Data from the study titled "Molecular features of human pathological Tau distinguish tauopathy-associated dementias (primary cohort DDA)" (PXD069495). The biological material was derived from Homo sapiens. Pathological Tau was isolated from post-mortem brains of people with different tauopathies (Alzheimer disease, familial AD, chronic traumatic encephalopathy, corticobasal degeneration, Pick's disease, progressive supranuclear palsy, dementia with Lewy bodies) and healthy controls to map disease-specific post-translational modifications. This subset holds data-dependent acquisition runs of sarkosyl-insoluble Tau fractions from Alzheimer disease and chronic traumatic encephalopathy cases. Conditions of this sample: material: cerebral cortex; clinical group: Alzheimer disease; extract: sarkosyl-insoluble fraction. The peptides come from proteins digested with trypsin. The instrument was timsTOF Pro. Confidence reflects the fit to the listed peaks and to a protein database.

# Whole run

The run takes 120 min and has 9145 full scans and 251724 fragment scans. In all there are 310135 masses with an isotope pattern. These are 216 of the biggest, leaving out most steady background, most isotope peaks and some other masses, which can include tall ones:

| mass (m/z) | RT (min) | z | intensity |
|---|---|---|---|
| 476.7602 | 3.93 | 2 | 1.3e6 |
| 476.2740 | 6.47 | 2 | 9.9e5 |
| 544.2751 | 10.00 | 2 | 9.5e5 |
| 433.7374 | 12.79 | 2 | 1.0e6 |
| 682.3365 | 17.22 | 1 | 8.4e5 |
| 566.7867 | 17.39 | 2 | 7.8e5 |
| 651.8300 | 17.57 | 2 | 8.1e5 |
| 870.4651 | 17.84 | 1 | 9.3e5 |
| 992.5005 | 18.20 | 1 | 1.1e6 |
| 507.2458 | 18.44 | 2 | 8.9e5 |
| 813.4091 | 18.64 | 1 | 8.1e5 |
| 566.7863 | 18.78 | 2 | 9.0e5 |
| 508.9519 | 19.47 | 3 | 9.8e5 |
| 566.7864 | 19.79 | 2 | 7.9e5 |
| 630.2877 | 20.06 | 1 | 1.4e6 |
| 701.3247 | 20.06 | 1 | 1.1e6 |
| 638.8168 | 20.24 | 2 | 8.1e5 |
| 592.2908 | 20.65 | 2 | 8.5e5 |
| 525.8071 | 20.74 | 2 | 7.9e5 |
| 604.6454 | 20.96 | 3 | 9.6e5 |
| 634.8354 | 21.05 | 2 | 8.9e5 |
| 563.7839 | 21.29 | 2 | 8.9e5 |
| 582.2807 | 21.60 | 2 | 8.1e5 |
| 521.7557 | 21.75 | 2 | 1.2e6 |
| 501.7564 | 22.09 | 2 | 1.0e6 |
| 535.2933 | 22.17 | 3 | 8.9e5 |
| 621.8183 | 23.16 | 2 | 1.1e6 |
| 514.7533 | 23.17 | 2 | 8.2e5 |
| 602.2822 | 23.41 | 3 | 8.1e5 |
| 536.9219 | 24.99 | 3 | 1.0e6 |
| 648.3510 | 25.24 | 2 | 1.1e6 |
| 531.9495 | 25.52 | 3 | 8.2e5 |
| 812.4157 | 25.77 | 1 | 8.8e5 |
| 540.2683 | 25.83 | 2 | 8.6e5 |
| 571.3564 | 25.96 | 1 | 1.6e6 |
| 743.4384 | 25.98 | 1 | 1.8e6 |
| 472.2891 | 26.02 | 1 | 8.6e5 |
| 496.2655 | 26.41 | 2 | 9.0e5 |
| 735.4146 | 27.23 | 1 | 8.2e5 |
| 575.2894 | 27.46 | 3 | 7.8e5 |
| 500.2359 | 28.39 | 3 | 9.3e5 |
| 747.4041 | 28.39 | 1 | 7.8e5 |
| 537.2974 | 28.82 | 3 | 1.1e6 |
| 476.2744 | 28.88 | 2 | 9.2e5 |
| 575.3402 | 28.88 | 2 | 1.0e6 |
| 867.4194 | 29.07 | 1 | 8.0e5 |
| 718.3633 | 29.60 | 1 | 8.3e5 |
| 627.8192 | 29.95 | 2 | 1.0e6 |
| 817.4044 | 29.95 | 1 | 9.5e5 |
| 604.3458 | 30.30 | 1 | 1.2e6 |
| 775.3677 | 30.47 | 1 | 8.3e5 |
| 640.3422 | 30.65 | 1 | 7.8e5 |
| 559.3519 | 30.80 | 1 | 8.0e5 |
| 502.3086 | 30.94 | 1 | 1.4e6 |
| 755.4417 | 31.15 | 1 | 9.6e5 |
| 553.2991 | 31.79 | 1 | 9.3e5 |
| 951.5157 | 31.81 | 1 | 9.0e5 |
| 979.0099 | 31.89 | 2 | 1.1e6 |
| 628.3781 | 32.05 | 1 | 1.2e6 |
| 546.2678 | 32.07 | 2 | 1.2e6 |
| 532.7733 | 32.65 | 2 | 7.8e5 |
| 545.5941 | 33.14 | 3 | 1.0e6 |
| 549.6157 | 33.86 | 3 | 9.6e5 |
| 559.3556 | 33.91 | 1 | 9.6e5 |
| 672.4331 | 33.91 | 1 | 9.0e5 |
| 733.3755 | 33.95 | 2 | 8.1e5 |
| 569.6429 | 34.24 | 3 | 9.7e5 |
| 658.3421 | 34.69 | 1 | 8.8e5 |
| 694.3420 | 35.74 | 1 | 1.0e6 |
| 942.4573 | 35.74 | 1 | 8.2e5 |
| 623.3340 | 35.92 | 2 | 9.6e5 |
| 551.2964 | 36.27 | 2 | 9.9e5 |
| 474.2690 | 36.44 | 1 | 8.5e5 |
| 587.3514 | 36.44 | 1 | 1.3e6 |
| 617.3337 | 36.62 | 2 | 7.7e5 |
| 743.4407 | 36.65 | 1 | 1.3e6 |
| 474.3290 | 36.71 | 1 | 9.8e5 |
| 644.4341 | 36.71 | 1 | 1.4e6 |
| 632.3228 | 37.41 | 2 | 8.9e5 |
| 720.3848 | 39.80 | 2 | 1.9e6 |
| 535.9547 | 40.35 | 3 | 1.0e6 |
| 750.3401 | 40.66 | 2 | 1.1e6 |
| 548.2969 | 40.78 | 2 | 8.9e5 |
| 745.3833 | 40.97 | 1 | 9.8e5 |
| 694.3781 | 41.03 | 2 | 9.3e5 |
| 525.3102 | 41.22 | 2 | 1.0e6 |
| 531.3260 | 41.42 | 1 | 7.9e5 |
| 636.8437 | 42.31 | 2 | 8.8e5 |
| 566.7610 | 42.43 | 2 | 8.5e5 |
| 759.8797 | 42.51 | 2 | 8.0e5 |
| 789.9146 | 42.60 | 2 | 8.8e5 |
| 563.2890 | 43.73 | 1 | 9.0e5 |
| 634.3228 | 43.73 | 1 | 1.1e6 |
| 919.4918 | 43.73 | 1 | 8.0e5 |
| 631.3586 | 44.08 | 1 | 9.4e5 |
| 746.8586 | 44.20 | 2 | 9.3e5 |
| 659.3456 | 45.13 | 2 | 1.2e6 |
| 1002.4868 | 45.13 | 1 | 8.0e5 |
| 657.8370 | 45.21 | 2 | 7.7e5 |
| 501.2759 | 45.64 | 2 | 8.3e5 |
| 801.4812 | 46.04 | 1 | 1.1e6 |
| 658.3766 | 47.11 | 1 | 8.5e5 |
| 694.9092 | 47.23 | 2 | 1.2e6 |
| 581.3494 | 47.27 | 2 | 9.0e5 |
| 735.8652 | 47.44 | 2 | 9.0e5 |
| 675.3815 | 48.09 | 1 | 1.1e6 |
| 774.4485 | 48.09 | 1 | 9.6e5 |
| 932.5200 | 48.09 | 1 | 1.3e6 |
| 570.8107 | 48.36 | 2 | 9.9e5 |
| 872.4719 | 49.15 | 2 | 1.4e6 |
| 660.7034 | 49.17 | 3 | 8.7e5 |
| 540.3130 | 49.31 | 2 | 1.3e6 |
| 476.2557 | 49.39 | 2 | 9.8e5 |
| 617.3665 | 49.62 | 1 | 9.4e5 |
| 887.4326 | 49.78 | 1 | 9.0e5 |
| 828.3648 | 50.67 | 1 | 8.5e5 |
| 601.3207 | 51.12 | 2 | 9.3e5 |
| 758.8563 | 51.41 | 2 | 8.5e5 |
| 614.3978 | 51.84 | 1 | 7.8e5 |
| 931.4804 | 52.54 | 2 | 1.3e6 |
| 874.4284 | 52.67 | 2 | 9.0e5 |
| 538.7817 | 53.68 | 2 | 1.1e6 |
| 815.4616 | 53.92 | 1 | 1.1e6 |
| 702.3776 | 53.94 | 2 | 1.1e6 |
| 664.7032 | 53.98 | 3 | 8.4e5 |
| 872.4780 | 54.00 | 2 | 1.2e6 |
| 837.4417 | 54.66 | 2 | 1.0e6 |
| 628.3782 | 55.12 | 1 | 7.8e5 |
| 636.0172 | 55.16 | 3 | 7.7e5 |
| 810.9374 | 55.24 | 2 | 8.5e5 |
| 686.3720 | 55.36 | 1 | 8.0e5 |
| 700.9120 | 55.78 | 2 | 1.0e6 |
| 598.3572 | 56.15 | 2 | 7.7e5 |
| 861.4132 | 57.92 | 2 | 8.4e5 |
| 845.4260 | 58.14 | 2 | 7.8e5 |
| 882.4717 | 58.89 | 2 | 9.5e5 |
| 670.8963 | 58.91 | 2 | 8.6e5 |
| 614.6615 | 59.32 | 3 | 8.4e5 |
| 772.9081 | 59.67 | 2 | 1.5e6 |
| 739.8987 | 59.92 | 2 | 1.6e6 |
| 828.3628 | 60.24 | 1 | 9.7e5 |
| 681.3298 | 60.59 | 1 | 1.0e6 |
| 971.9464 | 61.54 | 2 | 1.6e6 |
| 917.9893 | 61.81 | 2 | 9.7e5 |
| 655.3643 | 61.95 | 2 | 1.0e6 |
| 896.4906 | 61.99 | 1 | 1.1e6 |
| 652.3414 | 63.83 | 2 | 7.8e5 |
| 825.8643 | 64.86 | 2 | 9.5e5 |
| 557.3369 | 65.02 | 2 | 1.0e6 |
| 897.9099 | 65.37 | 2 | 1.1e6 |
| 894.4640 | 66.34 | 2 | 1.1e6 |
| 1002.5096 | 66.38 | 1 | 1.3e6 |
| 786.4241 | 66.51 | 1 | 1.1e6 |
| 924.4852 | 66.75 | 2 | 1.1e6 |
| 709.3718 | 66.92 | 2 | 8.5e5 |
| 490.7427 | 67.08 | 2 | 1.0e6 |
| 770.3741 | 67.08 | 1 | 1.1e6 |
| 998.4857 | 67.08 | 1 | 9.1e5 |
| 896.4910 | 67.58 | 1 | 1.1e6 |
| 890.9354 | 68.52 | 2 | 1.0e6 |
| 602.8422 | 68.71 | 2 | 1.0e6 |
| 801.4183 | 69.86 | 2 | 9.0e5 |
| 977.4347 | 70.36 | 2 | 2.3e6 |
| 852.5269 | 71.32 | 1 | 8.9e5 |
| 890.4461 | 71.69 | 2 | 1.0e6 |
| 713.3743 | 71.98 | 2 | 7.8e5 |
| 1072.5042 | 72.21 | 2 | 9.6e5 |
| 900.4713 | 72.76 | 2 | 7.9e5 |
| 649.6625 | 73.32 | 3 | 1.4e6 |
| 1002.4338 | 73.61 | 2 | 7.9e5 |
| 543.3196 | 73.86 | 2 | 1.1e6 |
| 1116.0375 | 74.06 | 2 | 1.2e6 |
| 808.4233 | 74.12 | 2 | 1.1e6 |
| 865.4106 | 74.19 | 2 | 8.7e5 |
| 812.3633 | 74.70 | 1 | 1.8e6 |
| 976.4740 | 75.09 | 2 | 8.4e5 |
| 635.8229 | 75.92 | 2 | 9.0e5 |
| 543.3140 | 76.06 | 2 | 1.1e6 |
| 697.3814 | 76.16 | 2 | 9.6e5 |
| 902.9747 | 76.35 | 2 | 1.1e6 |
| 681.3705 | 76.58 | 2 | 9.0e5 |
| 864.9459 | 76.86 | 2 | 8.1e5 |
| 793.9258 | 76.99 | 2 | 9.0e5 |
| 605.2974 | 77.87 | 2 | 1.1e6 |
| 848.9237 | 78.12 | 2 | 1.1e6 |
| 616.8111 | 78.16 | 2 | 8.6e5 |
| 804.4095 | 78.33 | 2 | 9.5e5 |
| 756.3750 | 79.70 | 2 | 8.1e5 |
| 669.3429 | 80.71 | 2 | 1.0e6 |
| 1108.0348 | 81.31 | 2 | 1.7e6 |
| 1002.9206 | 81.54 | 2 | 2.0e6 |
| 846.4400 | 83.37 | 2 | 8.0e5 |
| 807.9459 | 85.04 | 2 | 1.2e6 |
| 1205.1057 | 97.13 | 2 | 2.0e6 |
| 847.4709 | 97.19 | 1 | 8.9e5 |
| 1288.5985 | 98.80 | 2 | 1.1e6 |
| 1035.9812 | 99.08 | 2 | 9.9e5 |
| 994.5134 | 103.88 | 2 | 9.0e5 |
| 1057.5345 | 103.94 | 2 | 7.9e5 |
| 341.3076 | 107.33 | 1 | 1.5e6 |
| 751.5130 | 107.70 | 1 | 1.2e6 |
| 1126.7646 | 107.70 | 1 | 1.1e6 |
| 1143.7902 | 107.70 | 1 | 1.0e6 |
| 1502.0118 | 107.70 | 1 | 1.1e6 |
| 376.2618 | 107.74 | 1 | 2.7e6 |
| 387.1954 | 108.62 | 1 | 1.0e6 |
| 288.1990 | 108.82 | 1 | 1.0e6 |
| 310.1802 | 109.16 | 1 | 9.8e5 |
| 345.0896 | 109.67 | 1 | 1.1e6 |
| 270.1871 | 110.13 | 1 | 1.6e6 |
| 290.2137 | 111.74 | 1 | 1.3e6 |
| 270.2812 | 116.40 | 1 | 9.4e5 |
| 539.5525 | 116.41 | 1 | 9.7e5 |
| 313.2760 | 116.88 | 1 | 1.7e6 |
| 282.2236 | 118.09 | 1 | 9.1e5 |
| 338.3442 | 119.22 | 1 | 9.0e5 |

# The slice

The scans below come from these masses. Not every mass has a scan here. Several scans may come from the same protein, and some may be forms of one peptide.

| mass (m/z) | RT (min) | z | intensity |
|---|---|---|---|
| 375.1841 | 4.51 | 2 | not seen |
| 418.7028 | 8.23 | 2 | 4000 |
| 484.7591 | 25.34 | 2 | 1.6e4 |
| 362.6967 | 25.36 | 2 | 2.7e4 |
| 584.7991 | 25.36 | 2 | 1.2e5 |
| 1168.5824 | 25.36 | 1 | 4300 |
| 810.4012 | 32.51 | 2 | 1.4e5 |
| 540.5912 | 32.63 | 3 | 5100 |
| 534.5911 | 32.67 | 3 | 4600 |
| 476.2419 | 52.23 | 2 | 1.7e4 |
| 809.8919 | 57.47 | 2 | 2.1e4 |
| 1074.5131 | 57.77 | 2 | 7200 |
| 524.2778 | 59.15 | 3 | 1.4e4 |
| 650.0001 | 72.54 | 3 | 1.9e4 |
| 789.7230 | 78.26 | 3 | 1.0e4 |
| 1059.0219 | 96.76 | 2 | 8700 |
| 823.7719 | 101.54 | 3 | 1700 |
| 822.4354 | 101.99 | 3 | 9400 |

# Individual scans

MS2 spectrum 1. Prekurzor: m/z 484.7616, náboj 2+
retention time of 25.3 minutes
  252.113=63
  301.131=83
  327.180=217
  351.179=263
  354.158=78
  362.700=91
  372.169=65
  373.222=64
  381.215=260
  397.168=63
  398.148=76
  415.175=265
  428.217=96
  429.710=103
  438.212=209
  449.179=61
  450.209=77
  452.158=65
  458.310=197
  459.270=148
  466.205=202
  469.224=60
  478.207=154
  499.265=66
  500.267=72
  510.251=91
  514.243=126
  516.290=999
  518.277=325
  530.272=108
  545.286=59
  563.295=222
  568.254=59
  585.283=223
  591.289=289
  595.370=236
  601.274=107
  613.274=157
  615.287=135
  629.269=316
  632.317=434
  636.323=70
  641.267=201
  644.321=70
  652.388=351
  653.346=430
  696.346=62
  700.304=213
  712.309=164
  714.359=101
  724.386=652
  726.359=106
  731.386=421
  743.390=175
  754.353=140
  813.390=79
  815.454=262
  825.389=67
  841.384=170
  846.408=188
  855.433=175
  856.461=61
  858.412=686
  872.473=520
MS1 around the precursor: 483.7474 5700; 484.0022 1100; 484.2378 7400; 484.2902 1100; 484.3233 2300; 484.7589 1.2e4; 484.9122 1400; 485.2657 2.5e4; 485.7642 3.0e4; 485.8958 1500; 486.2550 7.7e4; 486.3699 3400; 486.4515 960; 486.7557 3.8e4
Best match: LMAHGLGNR (99%)
From: Delta-aminolevulinic acid dehydratase (ALAD, P13716)
Annotated peaks: 327.180 -> y_6 2+; 362.700 -> y_7 2+; 397.168 -> MAHG internal; 428.217 -> y_8 2+; 459.270 -> y_4; 499.265 -> y_5-NH3; 510.251 -> b_5; 516.290 -> y_5; 636.323 -> y_6-NH3; 653.346 -> y_6; 724.386 -> y_7; 855.433 -> y_8

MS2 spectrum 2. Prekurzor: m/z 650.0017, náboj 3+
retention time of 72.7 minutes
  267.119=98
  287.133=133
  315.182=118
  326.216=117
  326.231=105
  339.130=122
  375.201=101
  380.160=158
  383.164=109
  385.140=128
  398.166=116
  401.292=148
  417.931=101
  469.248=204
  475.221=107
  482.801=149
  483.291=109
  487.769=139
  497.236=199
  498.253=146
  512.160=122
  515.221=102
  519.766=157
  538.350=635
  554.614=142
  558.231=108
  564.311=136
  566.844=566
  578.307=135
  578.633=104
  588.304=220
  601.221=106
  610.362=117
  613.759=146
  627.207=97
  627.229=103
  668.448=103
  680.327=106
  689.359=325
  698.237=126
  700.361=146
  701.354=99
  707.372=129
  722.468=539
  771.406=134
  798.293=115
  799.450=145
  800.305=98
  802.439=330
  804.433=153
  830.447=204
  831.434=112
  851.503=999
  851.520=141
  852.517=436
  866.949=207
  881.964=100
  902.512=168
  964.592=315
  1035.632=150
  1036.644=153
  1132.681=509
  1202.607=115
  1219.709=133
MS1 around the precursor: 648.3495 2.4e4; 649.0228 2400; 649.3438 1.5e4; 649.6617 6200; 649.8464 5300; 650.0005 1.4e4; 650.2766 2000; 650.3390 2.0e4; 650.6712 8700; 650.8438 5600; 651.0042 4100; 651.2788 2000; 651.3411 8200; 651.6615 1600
Best match: GSAADS[-18.0106]EESPAIEAIHLLR (25%); GSAAD[-18.0106]SEESPAIEAIHLLR (20%); GSAADSEE[-18.0106]SPAIEAIHLLR (20%); GSAADSE[-18.0106]ESPAIEAIHLLR (20%)
From: Delta-aminolevulinic acid dehydratase (ALAD, P13716)
Annotated peaks, assuming the first: 287.133 -> b_4; 326.216 -> y_5 2+; 401.292 -> y_3; 482.801 -> y_8 2+; 538.350 -> y_4; 566.844 -> y_10 2+; 610.362 -> y_11 2+; 722.468 -> y_6; 798.293 -> b_9-H2O; 831.434 -> y_15 2+; 851.503 -> y_7; 866.949 -> y_16 2+; 964.592 -> y_8; 1035.632 -> y_9; 1036.644 -> y_9 M+1; 1132.681 -> y_10; 1219.709 -> y_11

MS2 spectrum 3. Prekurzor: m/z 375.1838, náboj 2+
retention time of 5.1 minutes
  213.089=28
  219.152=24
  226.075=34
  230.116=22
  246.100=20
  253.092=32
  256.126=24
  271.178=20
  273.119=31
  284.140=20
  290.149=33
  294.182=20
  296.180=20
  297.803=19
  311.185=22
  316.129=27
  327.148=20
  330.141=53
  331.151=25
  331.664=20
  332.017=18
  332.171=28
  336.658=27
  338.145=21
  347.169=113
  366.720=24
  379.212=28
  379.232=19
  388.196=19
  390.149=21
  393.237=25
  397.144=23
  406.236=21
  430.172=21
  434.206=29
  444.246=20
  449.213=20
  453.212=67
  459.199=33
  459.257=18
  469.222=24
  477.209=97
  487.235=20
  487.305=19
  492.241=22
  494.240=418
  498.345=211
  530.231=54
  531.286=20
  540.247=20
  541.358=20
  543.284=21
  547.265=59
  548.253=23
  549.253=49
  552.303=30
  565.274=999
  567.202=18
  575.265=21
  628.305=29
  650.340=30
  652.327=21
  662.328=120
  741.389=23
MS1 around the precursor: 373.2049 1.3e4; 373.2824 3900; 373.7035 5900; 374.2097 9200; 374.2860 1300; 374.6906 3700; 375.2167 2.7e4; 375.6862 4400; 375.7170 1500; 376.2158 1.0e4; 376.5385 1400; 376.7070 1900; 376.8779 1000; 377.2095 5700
Best match: SPAFGDR (99%)
From: Delta-aminolevulinic acid dehydratase (ALAD, P13716)
Annotated peaks: 256.126 -> b_3; 273.119 -> y_2-NH3; 290.149 -> y_2; 330.141 -> y_3-NH3; 331.664 -> y_6 2+; 347.169 -> y_3; 477.209 -> y_4-NH3; 494.240 -> y_4; 547.265 -> y_5-H2O; 548.253 -> y_5-NH3; 565.274 -> y_5; 662.328 -> y_6

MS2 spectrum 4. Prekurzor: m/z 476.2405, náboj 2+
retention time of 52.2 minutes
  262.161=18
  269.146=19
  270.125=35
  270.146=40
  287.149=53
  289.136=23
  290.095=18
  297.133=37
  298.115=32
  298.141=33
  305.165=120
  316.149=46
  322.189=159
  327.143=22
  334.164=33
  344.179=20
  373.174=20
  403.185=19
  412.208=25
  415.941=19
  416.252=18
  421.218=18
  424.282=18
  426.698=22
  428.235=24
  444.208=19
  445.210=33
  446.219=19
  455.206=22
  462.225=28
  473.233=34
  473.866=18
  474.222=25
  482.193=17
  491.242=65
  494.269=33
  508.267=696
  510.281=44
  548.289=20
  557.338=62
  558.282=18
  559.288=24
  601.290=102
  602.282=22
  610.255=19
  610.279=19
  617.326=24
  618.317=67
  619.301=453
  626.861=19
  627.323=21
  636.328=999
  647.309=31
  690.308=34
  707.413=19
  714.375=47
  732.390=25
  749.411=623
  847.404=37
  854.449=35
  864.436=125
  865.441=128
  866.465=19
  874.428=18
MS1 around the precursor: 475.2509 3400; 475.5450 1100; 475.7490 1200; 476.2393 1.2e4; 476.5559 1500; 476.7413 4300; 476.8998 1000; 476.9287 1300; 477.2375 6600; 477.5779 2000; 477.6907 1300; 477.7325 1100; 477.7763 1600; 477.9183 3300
Best match: SDIQWFR (99%)
From: Phosphomevalonate kinase (PMVK, Q15126)
Annotated peaks: 298.141 -> b_3-H2O; 305.165 -> y_2-NH3; 316.149 -> b_3; 322.189 -> y_2; 444.208 -> b_4; 491.242 -> y_3-NH3; 508.267 -> y_3; 618.317 -> y_4-H2O; 619.301 -> y_4-NH3; 636.328 -> y_4; 732.390 -> y_5-NH3; 749.411 -> y_5; 847.404 -> y_6-NH3; 864.436 -> y_6; 865.441 -> y_6 M+1

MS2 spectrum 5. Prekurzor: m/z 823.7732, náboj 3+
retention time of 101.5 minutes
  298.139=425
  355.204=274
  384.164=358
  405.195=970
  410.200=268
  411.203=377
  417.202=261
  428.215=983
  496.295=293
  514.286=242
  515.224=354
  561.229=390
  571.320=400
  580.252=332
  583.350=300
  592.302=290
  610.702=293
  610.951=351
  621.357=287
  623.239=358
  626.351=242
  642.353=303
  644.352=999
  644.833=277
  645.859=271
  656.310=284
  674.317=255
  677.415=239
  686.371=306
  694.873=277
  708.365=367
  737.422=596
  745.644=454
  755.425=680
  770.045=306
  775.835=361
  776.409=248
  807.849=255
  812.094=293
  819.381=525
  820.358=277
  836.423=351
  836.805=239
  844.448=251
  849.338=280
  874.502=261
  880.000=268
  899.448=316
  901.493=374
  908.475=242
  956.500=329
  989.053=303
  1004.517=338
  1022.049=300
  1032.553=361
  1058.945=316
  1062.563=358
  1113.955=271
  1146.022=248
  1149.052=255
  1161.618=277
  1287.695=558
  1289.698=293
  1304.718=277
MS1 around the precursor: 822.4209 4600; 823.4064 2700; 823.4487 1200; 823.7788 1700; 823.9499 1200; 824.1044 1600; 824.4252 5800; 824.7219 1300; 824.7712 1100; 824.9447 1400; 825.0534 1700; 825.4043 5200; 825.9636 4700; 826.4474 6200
Best match: AGADIIITYYTPQLLQW[+3.9949]LKEE (85%)
From: Delta-aminolevulinic acid dehydratase (ALAD, P13716)
Annotated peaks: 405.195 -> y_3; 410.200 -> b_5-H2O; 428.215 -> b_5; 644.352 -> y_10 2+; 686.371 -> y_11-NH3 2+; 694.873 -> y_11 2+; 708.365 -> y_5; 737.422 -> b_8-H2O; 755.425 -> b_8; 776.409 -> y_12 2+; 819.381 -> y_6-NH3; 836.423 -> y_6; 899.448 -> y_14-H2O 2+; 908.475 -> y_14 2+; 956.500 -> y_15-NH3 2+; 1062.563 -> y_8; 1161.618 -> b_20 2+; 1287.695 -> y_10

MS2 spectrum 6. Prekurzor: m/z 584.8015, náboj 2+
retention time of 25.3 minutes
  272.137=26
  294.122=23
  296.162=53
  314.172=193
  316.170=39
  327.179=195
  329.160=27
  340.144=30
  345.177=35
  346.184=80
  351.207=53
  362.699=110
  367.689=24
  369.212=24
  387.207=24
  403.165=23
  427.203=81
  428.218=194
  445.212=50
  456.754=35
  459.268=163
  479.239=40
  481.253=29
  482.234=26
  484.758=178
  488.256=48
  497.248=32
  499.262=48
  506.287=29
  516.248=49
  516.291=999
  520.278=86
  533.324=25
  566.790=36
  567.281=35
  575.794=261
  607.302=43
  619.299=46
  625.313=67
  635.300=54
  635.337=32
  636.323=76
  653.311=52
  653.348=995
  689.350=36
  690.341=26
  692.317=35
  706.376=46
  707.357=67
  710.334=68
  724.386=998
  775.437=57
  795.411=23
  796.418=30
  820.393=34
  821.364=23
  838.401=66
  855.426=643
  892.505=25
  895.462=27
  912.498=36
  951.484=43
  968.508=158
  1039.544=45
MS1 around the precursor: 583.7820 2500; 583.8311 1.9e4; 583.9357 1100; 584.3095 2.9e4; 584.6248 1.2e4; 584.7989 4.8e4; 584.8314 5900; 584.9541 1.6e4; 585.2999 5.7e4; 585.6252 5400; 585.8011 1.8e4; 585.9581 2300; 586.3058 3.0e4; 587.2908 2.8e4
Relative to scan 1, the neutral mass is about 200.08 Da heavier. Shared peaks include that scan's y_4, y_5, y_6, y_6 2+, y_7, y_7 2+, y_8 and y_8 2+. Moved by the same mass: that scan's b_5 to 710.334 (b_7 here).
Best match: EALMAHGLGNR (99%)
From: Delta-aminolevulinic acid dehydratase (ALAD, P13716)
Annotated peaks: 272.137 -> y_2-NH3; 296.162 -> b_3-H2O; 314.172 -> b_3; 316.170 -> ALM internal; 327.179 -> y_6 2+; 329.160 -> y_3-NH3; 340.144 -> MAH internal; 346.184 -> y_3; 362.699 -> y_7 2+; 387.207 -> ALMA internal; 427.203 -> b_4-H2O; 428.218 -> y_8 2+; 445.212 -> b_4; 459.268 -> y_4; 484.758 -> y_9 2+; 488.256 -> a_5; 499.262 -> y_5-NH3; 516.248 -> b_5; 516.291 -> y_5; 520.278 -> y_10 2+; 575.794 -> p-H2O 2+; 625.313 -> a_6; 635.300 -> b_6-H2O; 636.323 -> y_6-NH3; 653.311 -> b_6; 653.348 -> y_6; 692.317 -> b_7-H2O; 707.357 -> y_7-NH3; 710.334 -> b_7; 724.386 -> y_7; 838.401 -> y_8-NH3; 855.426 -> y_8; 951.484 -> y_9-NH3; 968.508 -> y_9; 1039.544 -> y_10

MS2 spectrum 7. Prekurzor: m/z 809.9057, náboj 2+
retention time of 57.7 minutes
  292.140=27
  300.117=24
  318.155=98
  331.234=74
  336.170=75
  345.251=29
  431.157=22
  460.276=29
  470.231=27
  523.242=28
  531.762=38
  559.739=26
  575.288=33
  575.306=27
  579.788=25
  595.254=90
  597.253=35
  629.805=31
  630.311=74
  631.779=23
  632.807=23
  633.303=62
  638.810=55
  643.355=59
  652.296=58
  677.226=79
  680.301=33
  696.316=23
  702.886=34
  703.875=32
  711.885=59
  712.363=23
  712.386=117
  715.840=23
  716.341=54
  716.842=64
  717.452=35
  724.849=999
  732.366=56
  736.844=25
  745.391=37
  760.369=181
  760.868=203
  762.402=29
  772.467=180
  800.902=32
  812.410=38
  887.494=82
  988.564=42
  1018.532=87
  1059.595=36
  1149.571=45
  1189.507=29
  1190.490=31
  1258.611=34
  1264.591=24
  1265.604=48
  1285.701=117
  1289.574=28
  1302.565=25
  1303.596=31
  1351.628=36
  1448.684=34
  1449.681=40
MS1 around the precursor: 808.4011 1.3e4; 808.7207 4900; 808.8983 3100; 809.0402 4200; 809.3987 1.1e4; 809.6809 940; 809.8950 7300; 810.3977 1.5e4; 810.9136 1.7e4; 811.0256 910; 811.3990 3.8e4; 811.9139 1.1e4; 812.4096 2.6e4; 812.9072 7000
Best match: VAPSDMMDGRVEAIK (99%)
From: Delta-aminolevulinic acid dehydratase (ALAD, P13716)
Annotated peaks: 300.117 -> PSD internal; 331.234 -> y_3; 431.157 -> PSDM internal; 460.276 -> y_4; 470.231 -> b_5; 575.288 -> y_10 2+; 632.807 -> y_11 2+; 677.226 -> PSDMMD internal; 680.301 -> b_13 2+; 715.840 -> y_13-H2O 2+; 716.341 -> y_13-NH3 2+; 716.842 -> y_13-NH3 2+ M+1; 724.849 -> y_13 2+; 736.844 -> b_14 2+; 760.369 -> y_14 2+; 760.868 -> y_14 2+ M+1; 772.467 -> y_7; 800.902 -> p-H2O 2+; 887.494 -> y_8; 1018.532 -> y_9; 1149.571 -> y_10; 1264.591 -> y_11; 1351.628 -> y_12; 1448.684 -> y_13; 1449.681 -> y_13 M+1

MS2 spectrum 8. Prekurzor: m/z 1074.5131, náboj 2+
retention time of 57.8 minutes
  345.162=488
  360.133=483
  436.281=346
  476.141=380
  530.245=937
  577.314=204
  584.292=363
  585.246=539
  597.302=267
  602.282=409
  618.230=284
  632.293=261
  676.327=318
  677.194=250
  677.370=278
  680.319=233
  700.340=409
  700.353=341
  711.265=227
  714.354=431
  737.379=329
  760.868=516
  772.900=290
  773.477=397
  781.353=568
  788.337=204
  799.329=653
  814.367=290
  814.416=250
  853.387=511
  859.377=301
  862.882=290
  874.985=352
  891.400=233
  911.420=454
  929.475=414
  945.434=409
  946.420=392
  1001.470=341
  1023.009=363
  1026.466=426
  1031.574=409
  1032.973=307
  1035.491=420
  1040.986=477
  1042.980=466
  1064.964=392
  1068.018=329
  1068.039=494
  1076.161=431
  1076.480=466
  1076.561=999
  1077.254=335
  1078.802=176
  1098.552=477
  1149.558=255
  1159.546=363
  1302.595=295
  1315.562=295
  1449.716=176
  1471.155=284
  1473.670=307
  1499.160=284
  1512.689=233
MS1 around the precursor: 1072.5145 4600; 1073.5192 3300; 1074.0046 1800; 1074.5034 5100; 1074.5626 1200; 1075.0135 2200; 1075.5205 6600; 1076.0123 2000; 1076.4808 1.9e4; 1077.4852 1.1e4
Best match: AGC[+71.0371]QVVAPSDMMDGRVEAIK (90%)
From: Delta-aminolevulinic acid dehydratase (ALAD, P13716)
Annotated peaks: 530.245 -> b_5; 676.327 -> y_12 2+; 700.340 -> b_7; 1001.470 -> b_19 2+; 1149.558 -> y_10

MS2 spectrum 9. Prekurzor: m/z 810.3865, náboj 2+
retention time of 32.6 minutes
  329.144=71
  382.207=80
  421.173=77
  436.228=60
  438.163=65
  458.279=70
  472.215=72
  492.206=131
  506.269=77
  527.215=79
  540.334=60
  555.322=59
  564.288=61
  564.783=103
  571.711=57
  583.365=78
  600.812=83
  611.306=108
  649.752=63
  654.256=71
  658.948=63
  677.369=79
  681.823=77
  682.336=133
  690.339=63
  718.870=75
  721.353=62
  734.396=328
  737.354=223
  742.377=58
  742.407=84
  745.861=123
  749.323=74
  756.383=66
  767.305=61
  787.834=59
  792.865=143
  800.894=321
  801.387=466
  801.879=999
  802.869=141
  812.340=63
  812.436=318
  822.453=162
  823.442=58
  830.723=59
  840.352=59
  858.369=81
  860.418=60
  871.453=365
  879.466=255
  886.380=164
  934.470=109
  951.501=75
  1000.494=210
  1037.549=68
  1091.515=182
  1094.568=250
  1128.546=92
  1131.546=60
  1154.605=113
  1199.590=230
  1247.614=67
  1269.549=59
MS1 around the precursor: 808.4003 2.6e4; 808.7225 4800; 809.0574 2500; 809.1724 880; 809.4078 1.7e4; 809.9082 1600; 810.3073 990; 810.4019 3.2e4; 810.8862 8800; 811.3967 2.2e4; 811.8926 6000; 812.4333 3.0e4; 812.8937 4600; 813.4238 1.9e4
Best match: EQYAQEHGLNFQR (99%)
From: Phosphomevalonate kinase (PMVK, Q15126)
Annotated peaks: 329.144 -> AQE internal; 421.173 -> b_3; 436.228 -> y_7 2+; 492.206 -> b_4; 564.288 -> y_4; 564.783 -> y_9 2+; 677.369 -> y_5; 681.823 -> y_11 2+; 734.396 -> y_6; 737.354 -> y_12-NH3 2+; 745.861 -> y_12 2+; 749.323 -> b_6; 801.387 -> p-H2O 2+; 801.879 -> p-NH3 2+; 858.369 -> a_7; 871.453 -> y_7; 886.380 -> b_7; 1000.494 -> y_8; 1128.546 -> y_9; 1199.590 -> y_10

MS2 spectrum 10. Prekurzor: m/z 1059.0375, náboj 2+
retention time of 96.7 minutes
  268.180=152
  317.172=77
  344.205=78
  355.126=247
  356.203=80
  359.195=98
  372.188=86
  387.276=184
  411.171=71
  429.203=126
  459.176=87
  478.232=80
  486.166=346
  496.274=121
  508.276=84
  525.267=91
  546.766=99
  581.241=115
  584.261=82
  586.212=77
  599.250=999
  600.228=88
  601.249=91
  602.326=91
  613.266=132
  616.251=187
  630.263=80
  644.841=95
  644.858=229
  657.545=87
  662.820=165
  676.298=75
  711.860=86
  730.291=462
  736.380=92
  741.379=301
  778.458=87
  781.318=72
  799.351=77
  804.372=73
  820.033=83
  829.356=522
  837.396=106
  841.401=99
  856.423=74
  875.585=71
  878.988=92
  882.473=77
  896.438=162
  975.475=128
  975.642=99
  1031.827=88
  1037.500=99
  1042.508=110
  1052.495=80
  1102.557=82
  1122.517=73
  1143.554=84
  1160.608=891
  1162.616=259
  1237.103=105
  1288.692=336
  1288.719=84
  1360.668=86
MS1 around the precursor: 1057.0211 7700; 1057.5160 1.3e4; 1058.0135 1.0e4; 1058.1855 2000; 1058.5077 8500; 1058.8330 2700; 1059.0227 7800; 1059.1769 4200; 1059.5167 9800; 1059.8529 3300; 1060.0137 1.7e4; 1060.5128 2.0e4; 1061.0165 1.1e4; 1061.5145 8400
Best match: [-18.0106]-EGADMLMVKPGMPYLDIVR (40%)
From: Delta-aminolevulinic acid dehydratase (ALAD, P13716), if the peptide is right
Annotated peaks: 355.126 -> b_4; 387.276 -> y_3; 486.166 -> b_5; 581.241 -> b_6-H2O; 599.250 -> b_6; 613.266 -> b_12-NH3 2+; 644.858 -> y_11 2+; 730.291 -> b_7; 778.458 -> y_6; 829.356 -> b_8; 1037.500 -> b_10-NH3; 1160.608 -> y_10; 1288.719 -> y_11

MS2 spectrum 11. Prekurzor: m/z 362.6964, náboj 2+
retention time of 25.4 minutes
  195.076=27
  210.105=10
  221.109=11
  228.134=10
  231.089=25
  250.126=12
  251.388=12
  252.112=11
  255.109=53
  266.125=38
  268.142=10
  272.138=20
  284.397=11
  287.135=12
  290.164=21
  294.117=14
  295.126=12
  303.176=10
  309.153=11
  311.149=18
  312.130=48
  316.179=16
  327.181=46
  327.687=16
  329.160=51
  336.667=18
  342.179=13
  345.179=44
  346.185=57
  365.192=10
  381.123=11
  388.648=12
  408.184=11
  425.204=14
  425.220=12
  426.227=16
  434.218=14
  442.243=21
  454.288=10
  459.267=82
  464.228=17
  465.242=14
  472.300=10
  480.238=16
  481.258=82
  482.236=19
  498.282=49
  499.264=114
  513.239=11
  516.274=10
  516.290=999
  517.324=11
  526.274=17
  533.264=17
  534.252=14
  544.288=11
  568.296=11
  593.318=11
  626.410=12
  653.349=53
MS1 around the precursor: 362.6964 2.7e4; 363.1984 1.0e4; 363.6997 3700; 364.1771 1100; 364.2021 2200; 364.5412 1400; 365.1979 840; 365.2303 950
Against scan 1, this peptide measures about 244.13 Da lighter. Recurring here: scan 1's y_4, y_5, y_6 and y_6 2+. Shifted by that mass: that scan's b_5 to 266.125 (b_3 here).
Best match: AHGLGNR (95%)
From: Delta-aminolevulinic acid dehydratase (ALAD, P13716)
Annotated peaks: 228.134 -> GLG internal; 266.125 -> b_3; 272.138 -> y_2-NH3; 327.181 -> y_6 2+; 329.160 -> y_3-NH3; 342.179 -> GLGN internal; 346.185 -> y_3; 365.192 -> HGLG internal; 442.243 -> y_4-NH3; 459.267 -> y_4; 499.264 -> y_5-NH3; 516.290 -> y_5; 653.349 -> y_6

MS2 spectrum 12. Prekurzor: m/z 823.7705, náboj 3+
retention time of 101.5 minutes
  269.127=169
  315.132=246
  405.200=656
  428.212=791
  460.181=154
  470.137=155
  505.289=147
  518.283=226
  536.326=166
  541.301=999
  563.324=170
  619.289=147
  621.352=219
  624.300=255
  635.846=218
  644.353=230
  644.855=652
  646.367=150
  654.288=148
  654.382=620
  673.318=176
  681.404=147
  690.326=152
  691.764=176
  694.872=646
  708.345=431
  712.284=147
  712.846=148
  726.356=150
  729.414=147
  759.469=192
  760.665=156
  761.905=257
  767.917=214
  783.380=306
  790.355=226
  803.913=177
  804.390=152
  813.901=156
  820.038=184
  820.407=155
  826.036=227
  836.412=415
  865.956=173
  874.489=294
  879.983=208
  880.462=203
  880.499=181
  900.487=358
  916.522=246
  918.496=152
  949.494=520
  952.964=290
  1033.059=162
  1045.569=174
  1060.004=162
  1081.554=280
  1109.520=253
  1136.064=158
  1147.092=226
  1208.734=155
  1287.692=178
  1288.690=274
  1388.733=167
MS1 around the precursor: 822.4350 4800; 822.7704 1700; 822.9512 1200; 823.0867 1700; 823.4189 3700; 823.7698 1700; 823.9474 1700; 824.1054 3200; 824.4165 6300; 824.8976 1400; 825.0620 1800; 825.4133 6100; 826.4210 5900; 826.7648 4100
Same precursor as scan 5 and at about the same time. Recurring here: scan 5's b_5, y_3, y_6, y_10, y_10 2+ and y_11 2+.
Best match: AGADIIITYYTPQLLQW[+3.9949]LKEE (90%)
From: Delta-aminolevulinic acid dehydratase (ALAD, P13716)
Annotated peaks: 315.132 -> b_4; 405.200 -> y_3; 428.212 -> b_5; 518.283 -> y_4; 541.301 -> b_6; 635.846 -> y_10-NH3 2+; 644.353 -> y_10 2+; 654.382 -> b_7; 694.872 -> y_11 2+; 708.345 -> y_5; 836.412 -> y_6; 900.487 -> b_9-H2O; 918.496 -> b_9; 949.494 -> y_7; 1045.569 -> y_8-NH3; 1081.554 -> b_10; 1287.692 -> y_10; 1288.690 -> y_10 M+1; 1388.733 -> y_11

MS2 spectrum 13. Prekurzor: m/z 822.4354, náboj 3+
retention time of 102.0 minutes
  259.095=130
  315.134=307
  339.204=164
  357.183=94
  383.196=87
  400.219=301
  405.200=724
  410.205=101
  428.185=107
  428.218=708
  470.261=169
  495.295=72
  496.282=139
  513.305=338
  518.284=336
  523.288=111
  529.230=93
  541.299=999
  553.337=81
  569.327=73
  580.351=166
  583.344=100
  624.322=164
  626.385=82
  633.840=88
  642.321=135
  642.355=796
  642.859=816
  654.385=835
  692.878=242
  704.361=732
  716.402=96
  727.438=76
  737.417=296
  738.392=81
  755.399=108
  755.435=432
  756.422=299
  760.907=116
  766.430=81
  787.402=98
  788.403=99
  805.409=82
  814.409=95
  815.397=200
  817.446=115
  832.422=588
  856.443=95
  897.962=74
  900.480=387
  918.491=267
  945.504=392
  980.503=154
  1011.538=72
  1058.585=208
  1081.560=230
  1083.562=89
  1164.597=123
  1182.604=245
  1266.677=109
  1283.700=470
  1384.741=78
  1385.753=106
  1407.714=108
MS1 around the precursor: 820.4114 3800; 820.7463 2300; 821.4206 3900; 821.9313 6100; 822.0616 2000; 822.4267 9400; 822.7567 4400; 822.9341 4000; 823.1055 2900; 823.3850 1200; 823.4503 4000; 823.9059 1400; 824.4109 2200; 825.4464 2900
Compared with scan 12, this peptide measures about 4.01 Da lighter. The peaks in common include that scan's b_4, b_5, b_6, b_7, b_9, b_10, y_3 and y_4. Moved by the same mass, divided by the ion's charge: scan 12's y_6 to 832.422, y_7 to 945.504, y_10 to 1283.700, y_10 2+ to 642.355, y_11 to 1384.741.
Best match: AGADIIITYYTPQLLQWLKEE (99%)
From: Delta-aminolevulinic acid dehydratase (ALAD, P13716)
Annotated peaks: 259.095 -> y_2-H2O; 315.134 -> b_4; 339.204 -> PQL internal; 400.219 -> a_5; 405.200 -> y_3; 410.205 -> b_5-H2O; 428.185 -> TYY internal; 428.218 -> b_5; 513.305 -> a_6; 518.284 -> y_4; 523.288 -> b_6-H2O; 529.230 -> TYYT internal; 541.299 -> b_6; 626.385 -> a_7; 633.840 -> y_10-NH3 2+; 642.355 -> y_10 2+; 642.859 -> y_10 2+ M+1; 654.385 -> b_7; 692.878 -> y_11 2+; 704.361 -> y_5; 727.438 -> a_8; 737.417 -> b_8-H2O; 755.435 -> b_8; 766.430 -> PQLLQW internal; 814.409 -> y_6-H2O; 815.397 -> y_6-NH3; 832.422 -> y_6; 897.962 -> y_14-NH3 2+; 900.480 -> b_9-H2O; 918.491 -> b_9; 945.504 -> y_7; 1058.585 -> y_8; 1081.560 -> b_10; 1164.597 -> b_11-H2O; 1182.604 -> b_11; 1266.677 -> y_10-NH3; 1283.700 -> y_10; 1384.741 -> y_11; 1385.753 -> y_11 M+1; 1407.714 -> b_13

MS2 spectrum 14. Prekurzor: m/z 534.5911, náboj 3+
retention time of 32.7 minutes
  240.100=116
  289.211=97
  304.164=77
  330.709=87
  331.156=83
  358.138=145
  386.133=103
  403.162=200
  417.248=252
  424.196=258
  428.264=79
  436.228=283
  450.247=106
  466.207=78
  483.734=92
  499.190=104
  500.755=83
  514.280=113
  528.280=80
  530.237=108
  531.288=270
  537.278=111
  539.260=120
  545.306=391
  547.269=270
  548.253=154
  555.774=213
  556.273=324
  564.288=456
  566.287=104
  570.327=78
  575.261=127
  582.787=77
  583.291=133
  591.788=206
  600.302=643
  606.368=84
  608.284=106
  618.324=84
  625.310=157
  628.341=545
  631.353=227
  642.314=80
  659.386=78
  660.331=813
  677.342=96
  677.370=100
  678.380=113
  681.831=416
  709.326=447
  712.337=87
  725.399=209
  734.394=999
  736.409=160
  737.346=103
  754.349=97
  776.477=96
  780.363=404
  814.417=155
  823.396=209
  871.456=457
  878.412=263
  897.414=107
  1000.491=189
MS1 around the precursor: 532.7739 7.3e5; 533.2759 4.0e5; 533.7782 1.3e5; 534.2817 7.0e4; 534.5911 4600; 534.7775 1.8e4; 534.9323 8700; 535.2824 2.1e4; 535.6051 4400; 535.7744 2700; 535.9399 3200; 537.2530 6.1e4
Compared with scan 9, the neutral mass is about 18.01 Da lighter. Shared peaks include scan 9's y_4, y_5, y_6, y_7, y_7 2+, y_8 and y_11 2+. Shifted by that mass: that scan's b_3 to 403.162.
Best match: [-18.0106]-EQYAQEHGLNFQR (75%)
From: Phosphomevalonate kinase (PMVK, Q15126), if the peptide is right
Annotated peaks: 240.100 -> b_2; 386.133 -> b_3-NH3; 403.162 -> b_3; 436.228 -> y_7 2+; 450.247 -> y_3; 466.207 -> AQEH internal; 500.755 -> y_8 2+; 547.269 -> y_4-NH3; 555.774 -> y_9-H2O 2+; 556.273 -> y_9-NH3 2+; 564.288 -> y_4; 591.788 -> y_10-NH3 2+; 600.302 -> y_10 2+; 677.370 -> y_5; 681.831 -> y_11 2+; 734.394 -> y_6; 737.346 -> y_12-NH3 2+; 871.456 -> y_7; 1000.491 -> y_8

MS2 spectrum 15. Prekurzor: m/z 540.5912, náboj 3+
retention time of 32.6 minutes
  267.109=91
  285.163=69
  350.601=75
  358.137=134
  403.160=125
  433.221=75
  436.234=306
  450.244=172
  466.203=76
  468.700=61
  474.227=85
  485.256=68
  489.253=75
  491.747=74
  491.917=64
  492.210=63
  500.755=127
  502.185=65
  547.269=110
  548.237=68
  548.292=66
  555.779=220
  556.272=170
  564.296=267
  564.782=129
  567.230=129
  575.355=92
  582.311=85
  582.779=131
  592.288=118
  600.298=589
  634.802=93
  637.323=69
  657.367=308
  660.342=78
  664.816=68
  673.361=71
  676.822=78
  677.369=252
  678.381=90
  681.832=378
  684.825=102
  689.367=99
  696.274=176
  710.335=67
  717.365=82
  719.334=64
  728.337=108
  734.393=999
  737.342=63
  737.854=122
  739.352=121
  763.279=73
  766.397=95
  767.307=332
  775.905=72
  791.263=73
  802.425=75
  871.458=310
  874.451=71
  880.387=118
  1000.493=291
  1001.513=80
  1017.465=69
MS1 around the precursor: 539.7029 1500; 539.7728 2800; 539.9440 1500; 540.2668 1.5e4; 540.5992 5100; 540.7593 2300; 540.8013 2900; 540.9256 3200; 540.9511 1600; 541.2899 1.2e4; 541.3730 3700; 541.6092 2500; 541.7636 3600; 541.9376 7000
The same neutral mass as scan 9, in a different charge state and at about the same time. The peaks in common include that scan's y_4, y_5, y_6, y_7, y_7 2+, y_8, y_9 2+ and y_11 2+.
Best match: EQYAQEHGLNFQR (99%)
From: Phosphomevalonate kinase (PMVK, Q15126)
Annotated peaks: 267.109 -> EH internal; 403.160 -> b_3-H2O; 433.221 -> y_3-NH3; 436.234 -> y_7 2+; 450.244 -> y_3; 466.203 -> AQEH internal; 491.747 -> y_8-H2O 2+; 492.210 -> b_4; 500.755 -> y_8 2+; 547.269 -> y_4-NH3; 555.779 -> y_9-H2O 2+; 556.272 -> y_9-NH3 2+; 564.296 -> y_4; 564.782 -> y_9 2+; 600.298 -> y_10 2+; 660.342 -> y_5-NH3; 677.369 -> y_5; 681.832 -> y_11 2+; 717.365 -> y_6-NH3; 734.393 -> y_6; 737.342 -> y_12-NH3 2+; 871.458 -> y_7; 1000.493 -> y_8
Probable second peptide in the scan: YSTHLHLAEDC[+71.0371]MK (3+, m/z 540.25): 567.230 -> y_4; 696.274 -> y_5; 739.352 -> b_6; 767.307 -> y_6; 880.387 -> y_7

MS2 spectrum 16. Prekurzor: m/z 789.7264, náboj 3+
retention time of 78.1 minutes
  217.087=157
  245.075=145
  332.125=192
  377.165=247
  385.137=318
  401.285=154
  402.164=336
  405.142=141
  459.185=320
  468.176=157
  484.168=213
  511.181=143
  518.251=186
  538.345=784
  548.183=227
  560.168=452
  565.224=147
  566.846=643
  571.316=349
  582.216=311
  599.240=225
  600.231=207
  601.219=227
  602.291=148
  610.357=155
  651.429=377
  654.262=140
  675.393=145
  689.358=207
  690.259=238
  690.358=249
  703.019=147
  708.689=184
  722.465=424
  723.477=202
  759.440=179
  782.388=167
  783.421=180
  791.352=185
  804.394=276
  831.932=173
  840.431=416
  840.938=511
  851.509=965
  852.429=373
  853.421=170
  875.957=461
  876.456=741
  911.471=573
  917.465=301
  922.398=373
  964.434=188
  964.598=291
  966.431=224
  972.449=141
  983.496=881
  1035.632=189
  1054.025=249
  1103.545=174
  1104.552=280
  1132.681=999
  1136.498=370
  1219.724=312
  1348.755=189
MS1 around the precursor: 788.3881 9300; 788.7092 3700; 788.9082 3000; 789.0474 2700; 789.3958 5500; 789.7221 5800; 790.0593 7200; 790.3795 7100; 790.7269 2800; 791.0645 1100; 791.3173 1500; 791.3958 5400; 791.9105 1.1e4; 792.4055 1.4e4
Best match: DER[+0.9840]GSAADSEESPAIEAIHLLR (90%)
From: Delta-aminolevulinic acid dehydratase (ALAD, P13716)
Annotated peaks: 245.075 -> b_2; 385.137 -> b_3-NH3; 401.285 -> y_3; 402.164 -> b_3; 459.185 -> b_4; 538.345 -> y_4; 566.846 -> y_10 2+; 599.240 -> b_6-H2O; 600.231 -> b_6-NH3; 610.357 -> y_11 2+; 651.429 -> y_5; 722.465 -> y_6; 831.932 -> y_15-NH3 2+; 840.431 -> y_15 2+; 840.938 -> y_15 2+ M+1; 851.509 -> y_7; 875.957 -> y_16 2+; 876.456 -> y_16 2+ M+1; 911.471 -> y_17 2+; 964.598 -> y_8; 983.496 -> y_19 2+; 1035.632 -> y_9; 1132.681 -> y_10; 1219.724 -> y_11; 1348.755 -> y_12

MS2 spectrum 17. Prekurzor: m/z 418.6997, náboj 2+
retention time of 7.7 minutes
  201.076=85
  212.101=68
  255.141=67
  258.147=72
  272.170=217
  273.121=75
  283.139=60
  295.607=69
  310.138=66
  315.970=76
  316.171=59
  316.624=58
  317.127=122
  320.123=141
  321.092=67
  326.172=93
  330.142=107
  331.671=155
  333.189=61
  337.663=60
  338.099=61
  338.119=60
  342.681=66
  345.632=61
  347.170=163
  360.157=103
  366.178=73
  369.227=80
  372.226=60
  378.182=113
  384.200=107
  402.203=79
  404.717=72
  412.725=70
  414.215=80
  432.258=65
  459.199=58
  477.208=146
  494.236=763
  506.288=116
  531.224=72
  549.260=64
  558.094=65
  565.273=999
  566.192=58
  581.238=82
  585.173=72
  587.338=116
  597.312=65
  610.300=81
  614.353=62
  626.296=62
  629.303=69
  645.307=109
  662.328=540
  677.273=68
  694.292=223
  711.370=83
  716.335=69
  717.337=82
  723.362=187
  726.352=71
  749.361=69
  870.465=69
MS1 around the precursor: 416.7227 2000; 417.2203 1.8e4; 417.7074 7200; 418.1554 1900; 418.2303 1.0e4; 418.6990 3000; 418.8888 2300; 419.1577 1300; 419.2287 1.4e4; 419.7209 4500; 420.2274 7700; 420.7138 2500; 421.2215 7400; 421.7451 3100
Compared with scan 3, this peptide measures about 87.03 Da heavier. The peaks in common include that scan's y_3, y_4, y_5, y_6 and y_6 2+.
Best match: SSPAFGDR (99%)
From: Delta-aminolevulinic acid dehydratase (ALAD, P13716)
Annotated peaks: 273.121 -> y_2-NH3; 283.139 -> y_5 2+; 320.123 -> FGD internal; 330.142 -> y_3-NH3; 331.671 -> y_6 2+; 347.170 -> y_3; 366.178 -> y_7-H2O 2+; 477.208 -> y_4-NH3; 494.236 -> y_4; 565.273 -> y_5; 645.307 -> y_6-NH3; 662.328 -> y_6; 749.361 -> y_7

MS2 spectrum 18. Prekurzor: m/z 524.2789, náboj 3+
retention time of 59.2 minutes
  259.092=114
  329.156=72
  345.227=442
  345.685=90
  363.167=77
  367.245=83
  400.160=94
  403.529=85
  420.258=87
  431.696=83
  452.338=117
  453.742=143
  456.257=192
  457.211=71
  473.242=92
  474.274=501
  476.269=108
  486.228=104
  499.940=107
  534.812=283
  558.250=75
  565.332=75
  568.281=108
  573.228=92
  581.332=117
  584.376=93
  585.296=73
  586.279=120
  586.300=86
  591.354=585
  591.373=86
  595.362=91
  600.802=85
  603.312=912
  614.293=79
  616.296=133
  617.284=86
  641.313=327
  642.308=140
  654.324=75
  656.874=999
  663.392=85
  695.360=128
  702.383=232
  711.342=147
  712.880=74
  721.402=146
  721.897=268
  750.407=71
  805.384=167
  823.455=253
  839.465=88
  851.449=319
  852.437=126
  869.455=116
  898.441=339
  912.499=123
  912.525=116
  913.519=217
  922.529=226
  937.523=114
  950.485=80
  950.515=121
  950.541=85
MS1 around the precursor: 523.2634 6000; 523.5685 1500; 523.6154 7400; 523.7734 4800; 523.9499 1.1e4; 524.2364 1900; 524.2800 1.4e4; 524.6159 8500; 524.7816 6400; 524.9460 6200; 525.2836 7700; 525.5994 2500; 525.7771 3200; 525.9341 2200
Best match: EEMLRPLVEEGLR (99%)
From: Delta-aminolevulinic acid dehydratase (ALAD, P13716)
Annotated peaks: 259.092 -> b_2; 345.227 -> y_3; 367.245 -> LRP internal; 456.257 -> y_4-H2O; 474.274 -> y_4; 534.812 -> y_9 2+; 585.296 -> y_5-H2O; 586.279 -> y_5-NH3; 591.354 -> y_10 2+; 603.312 -> y_5; 641.313 -> b_5-H2O; 642.308 -> b_11 2+; 656.874 -> y_11 2+; 702.383 -> y_6; 712.880 -> y_12-NH3 2+; 721.402 -> y_12 2+; 851.449 -> b_7-H2O; 852.437 -> b_7-NH3; 869.455 -> b_7; 912.525 -> y_8; 950.515 -> b_8-H2O

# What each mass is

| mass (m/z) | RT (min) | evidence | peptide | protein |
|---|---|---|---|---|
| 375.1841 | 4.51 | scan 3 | SPAFGDR | ALAD |
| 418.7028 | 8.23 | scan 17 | SSPAFGDR | ALAD |
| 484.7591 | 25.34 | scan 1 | LMAHGLGNR | ALAD |
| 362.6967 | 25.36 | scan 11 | AHGLGNR | ALAD |
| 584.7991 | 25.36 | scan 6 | EALMAHGLGNR | ALAD |
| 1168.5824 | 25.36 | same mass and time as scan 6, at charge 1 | EALMAHGLGNR | ALAD |
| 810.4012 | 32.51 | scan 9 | EQYAQEHGLNFQR | PMVK |
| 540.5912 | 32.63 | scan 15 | EQYAQEHGLNFQR | PMVK |
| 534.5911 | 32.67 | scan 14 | [-18.0106]-EQYAQEHGLNFQR (uncertain) | PMVK, if the peptide is right |
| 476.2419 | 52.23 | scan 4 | SDIQWFR | PMVK |
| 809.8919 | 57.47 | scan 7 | VAPSDMMDGRVEAIK | ALAD |
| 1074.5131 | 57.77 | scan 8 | AGC[+71.0371]QVVAPSDMMDGRVEAIK | ALAD |
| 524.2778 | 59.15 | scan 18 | EEMLRPLVEEGLR | ALAD |
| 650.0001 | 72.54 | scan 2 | GSAADS[-18.0106]EESPAIEAIHLLR (site uncertain) | ALAD |
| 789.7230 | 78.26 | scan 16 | DER[+0.9840]GSAADSEESPAIEAIHLLR | ALAD |
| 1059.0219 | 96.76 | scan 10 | [-18.0106]-EGADMLMVKPGMPYLDIVR (only a guess) | ALAD, if the peptide is right |
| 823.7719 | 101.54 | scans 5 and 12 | AGADIIITYYTPQLLQW[+3.9949]LKEE | ALAD |
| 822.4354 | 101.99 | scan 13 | AGADIIITYYTPQLLQWLKEE | ALAD |

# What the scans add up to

- Scans 1, 2, 3, 5, 6, 7, 8, 11, 12, 13, 16, 17 and 18: 11 peptides of Delta-aminolevulinic acid dehydratase (ALAD, P13716). These scans cover residues 62-74, 88-109, 160-190, 214-221 and 310-330 of its 330 residues. Scan 10 may belong here too.
- Scans 4, 9 and 15: 2 peptides of Phosphomevalonate kinase (PMVK, Q15126). These scans cover residues 49-61 and 113-119 of its 192 residues. Scan 14 may belong here too.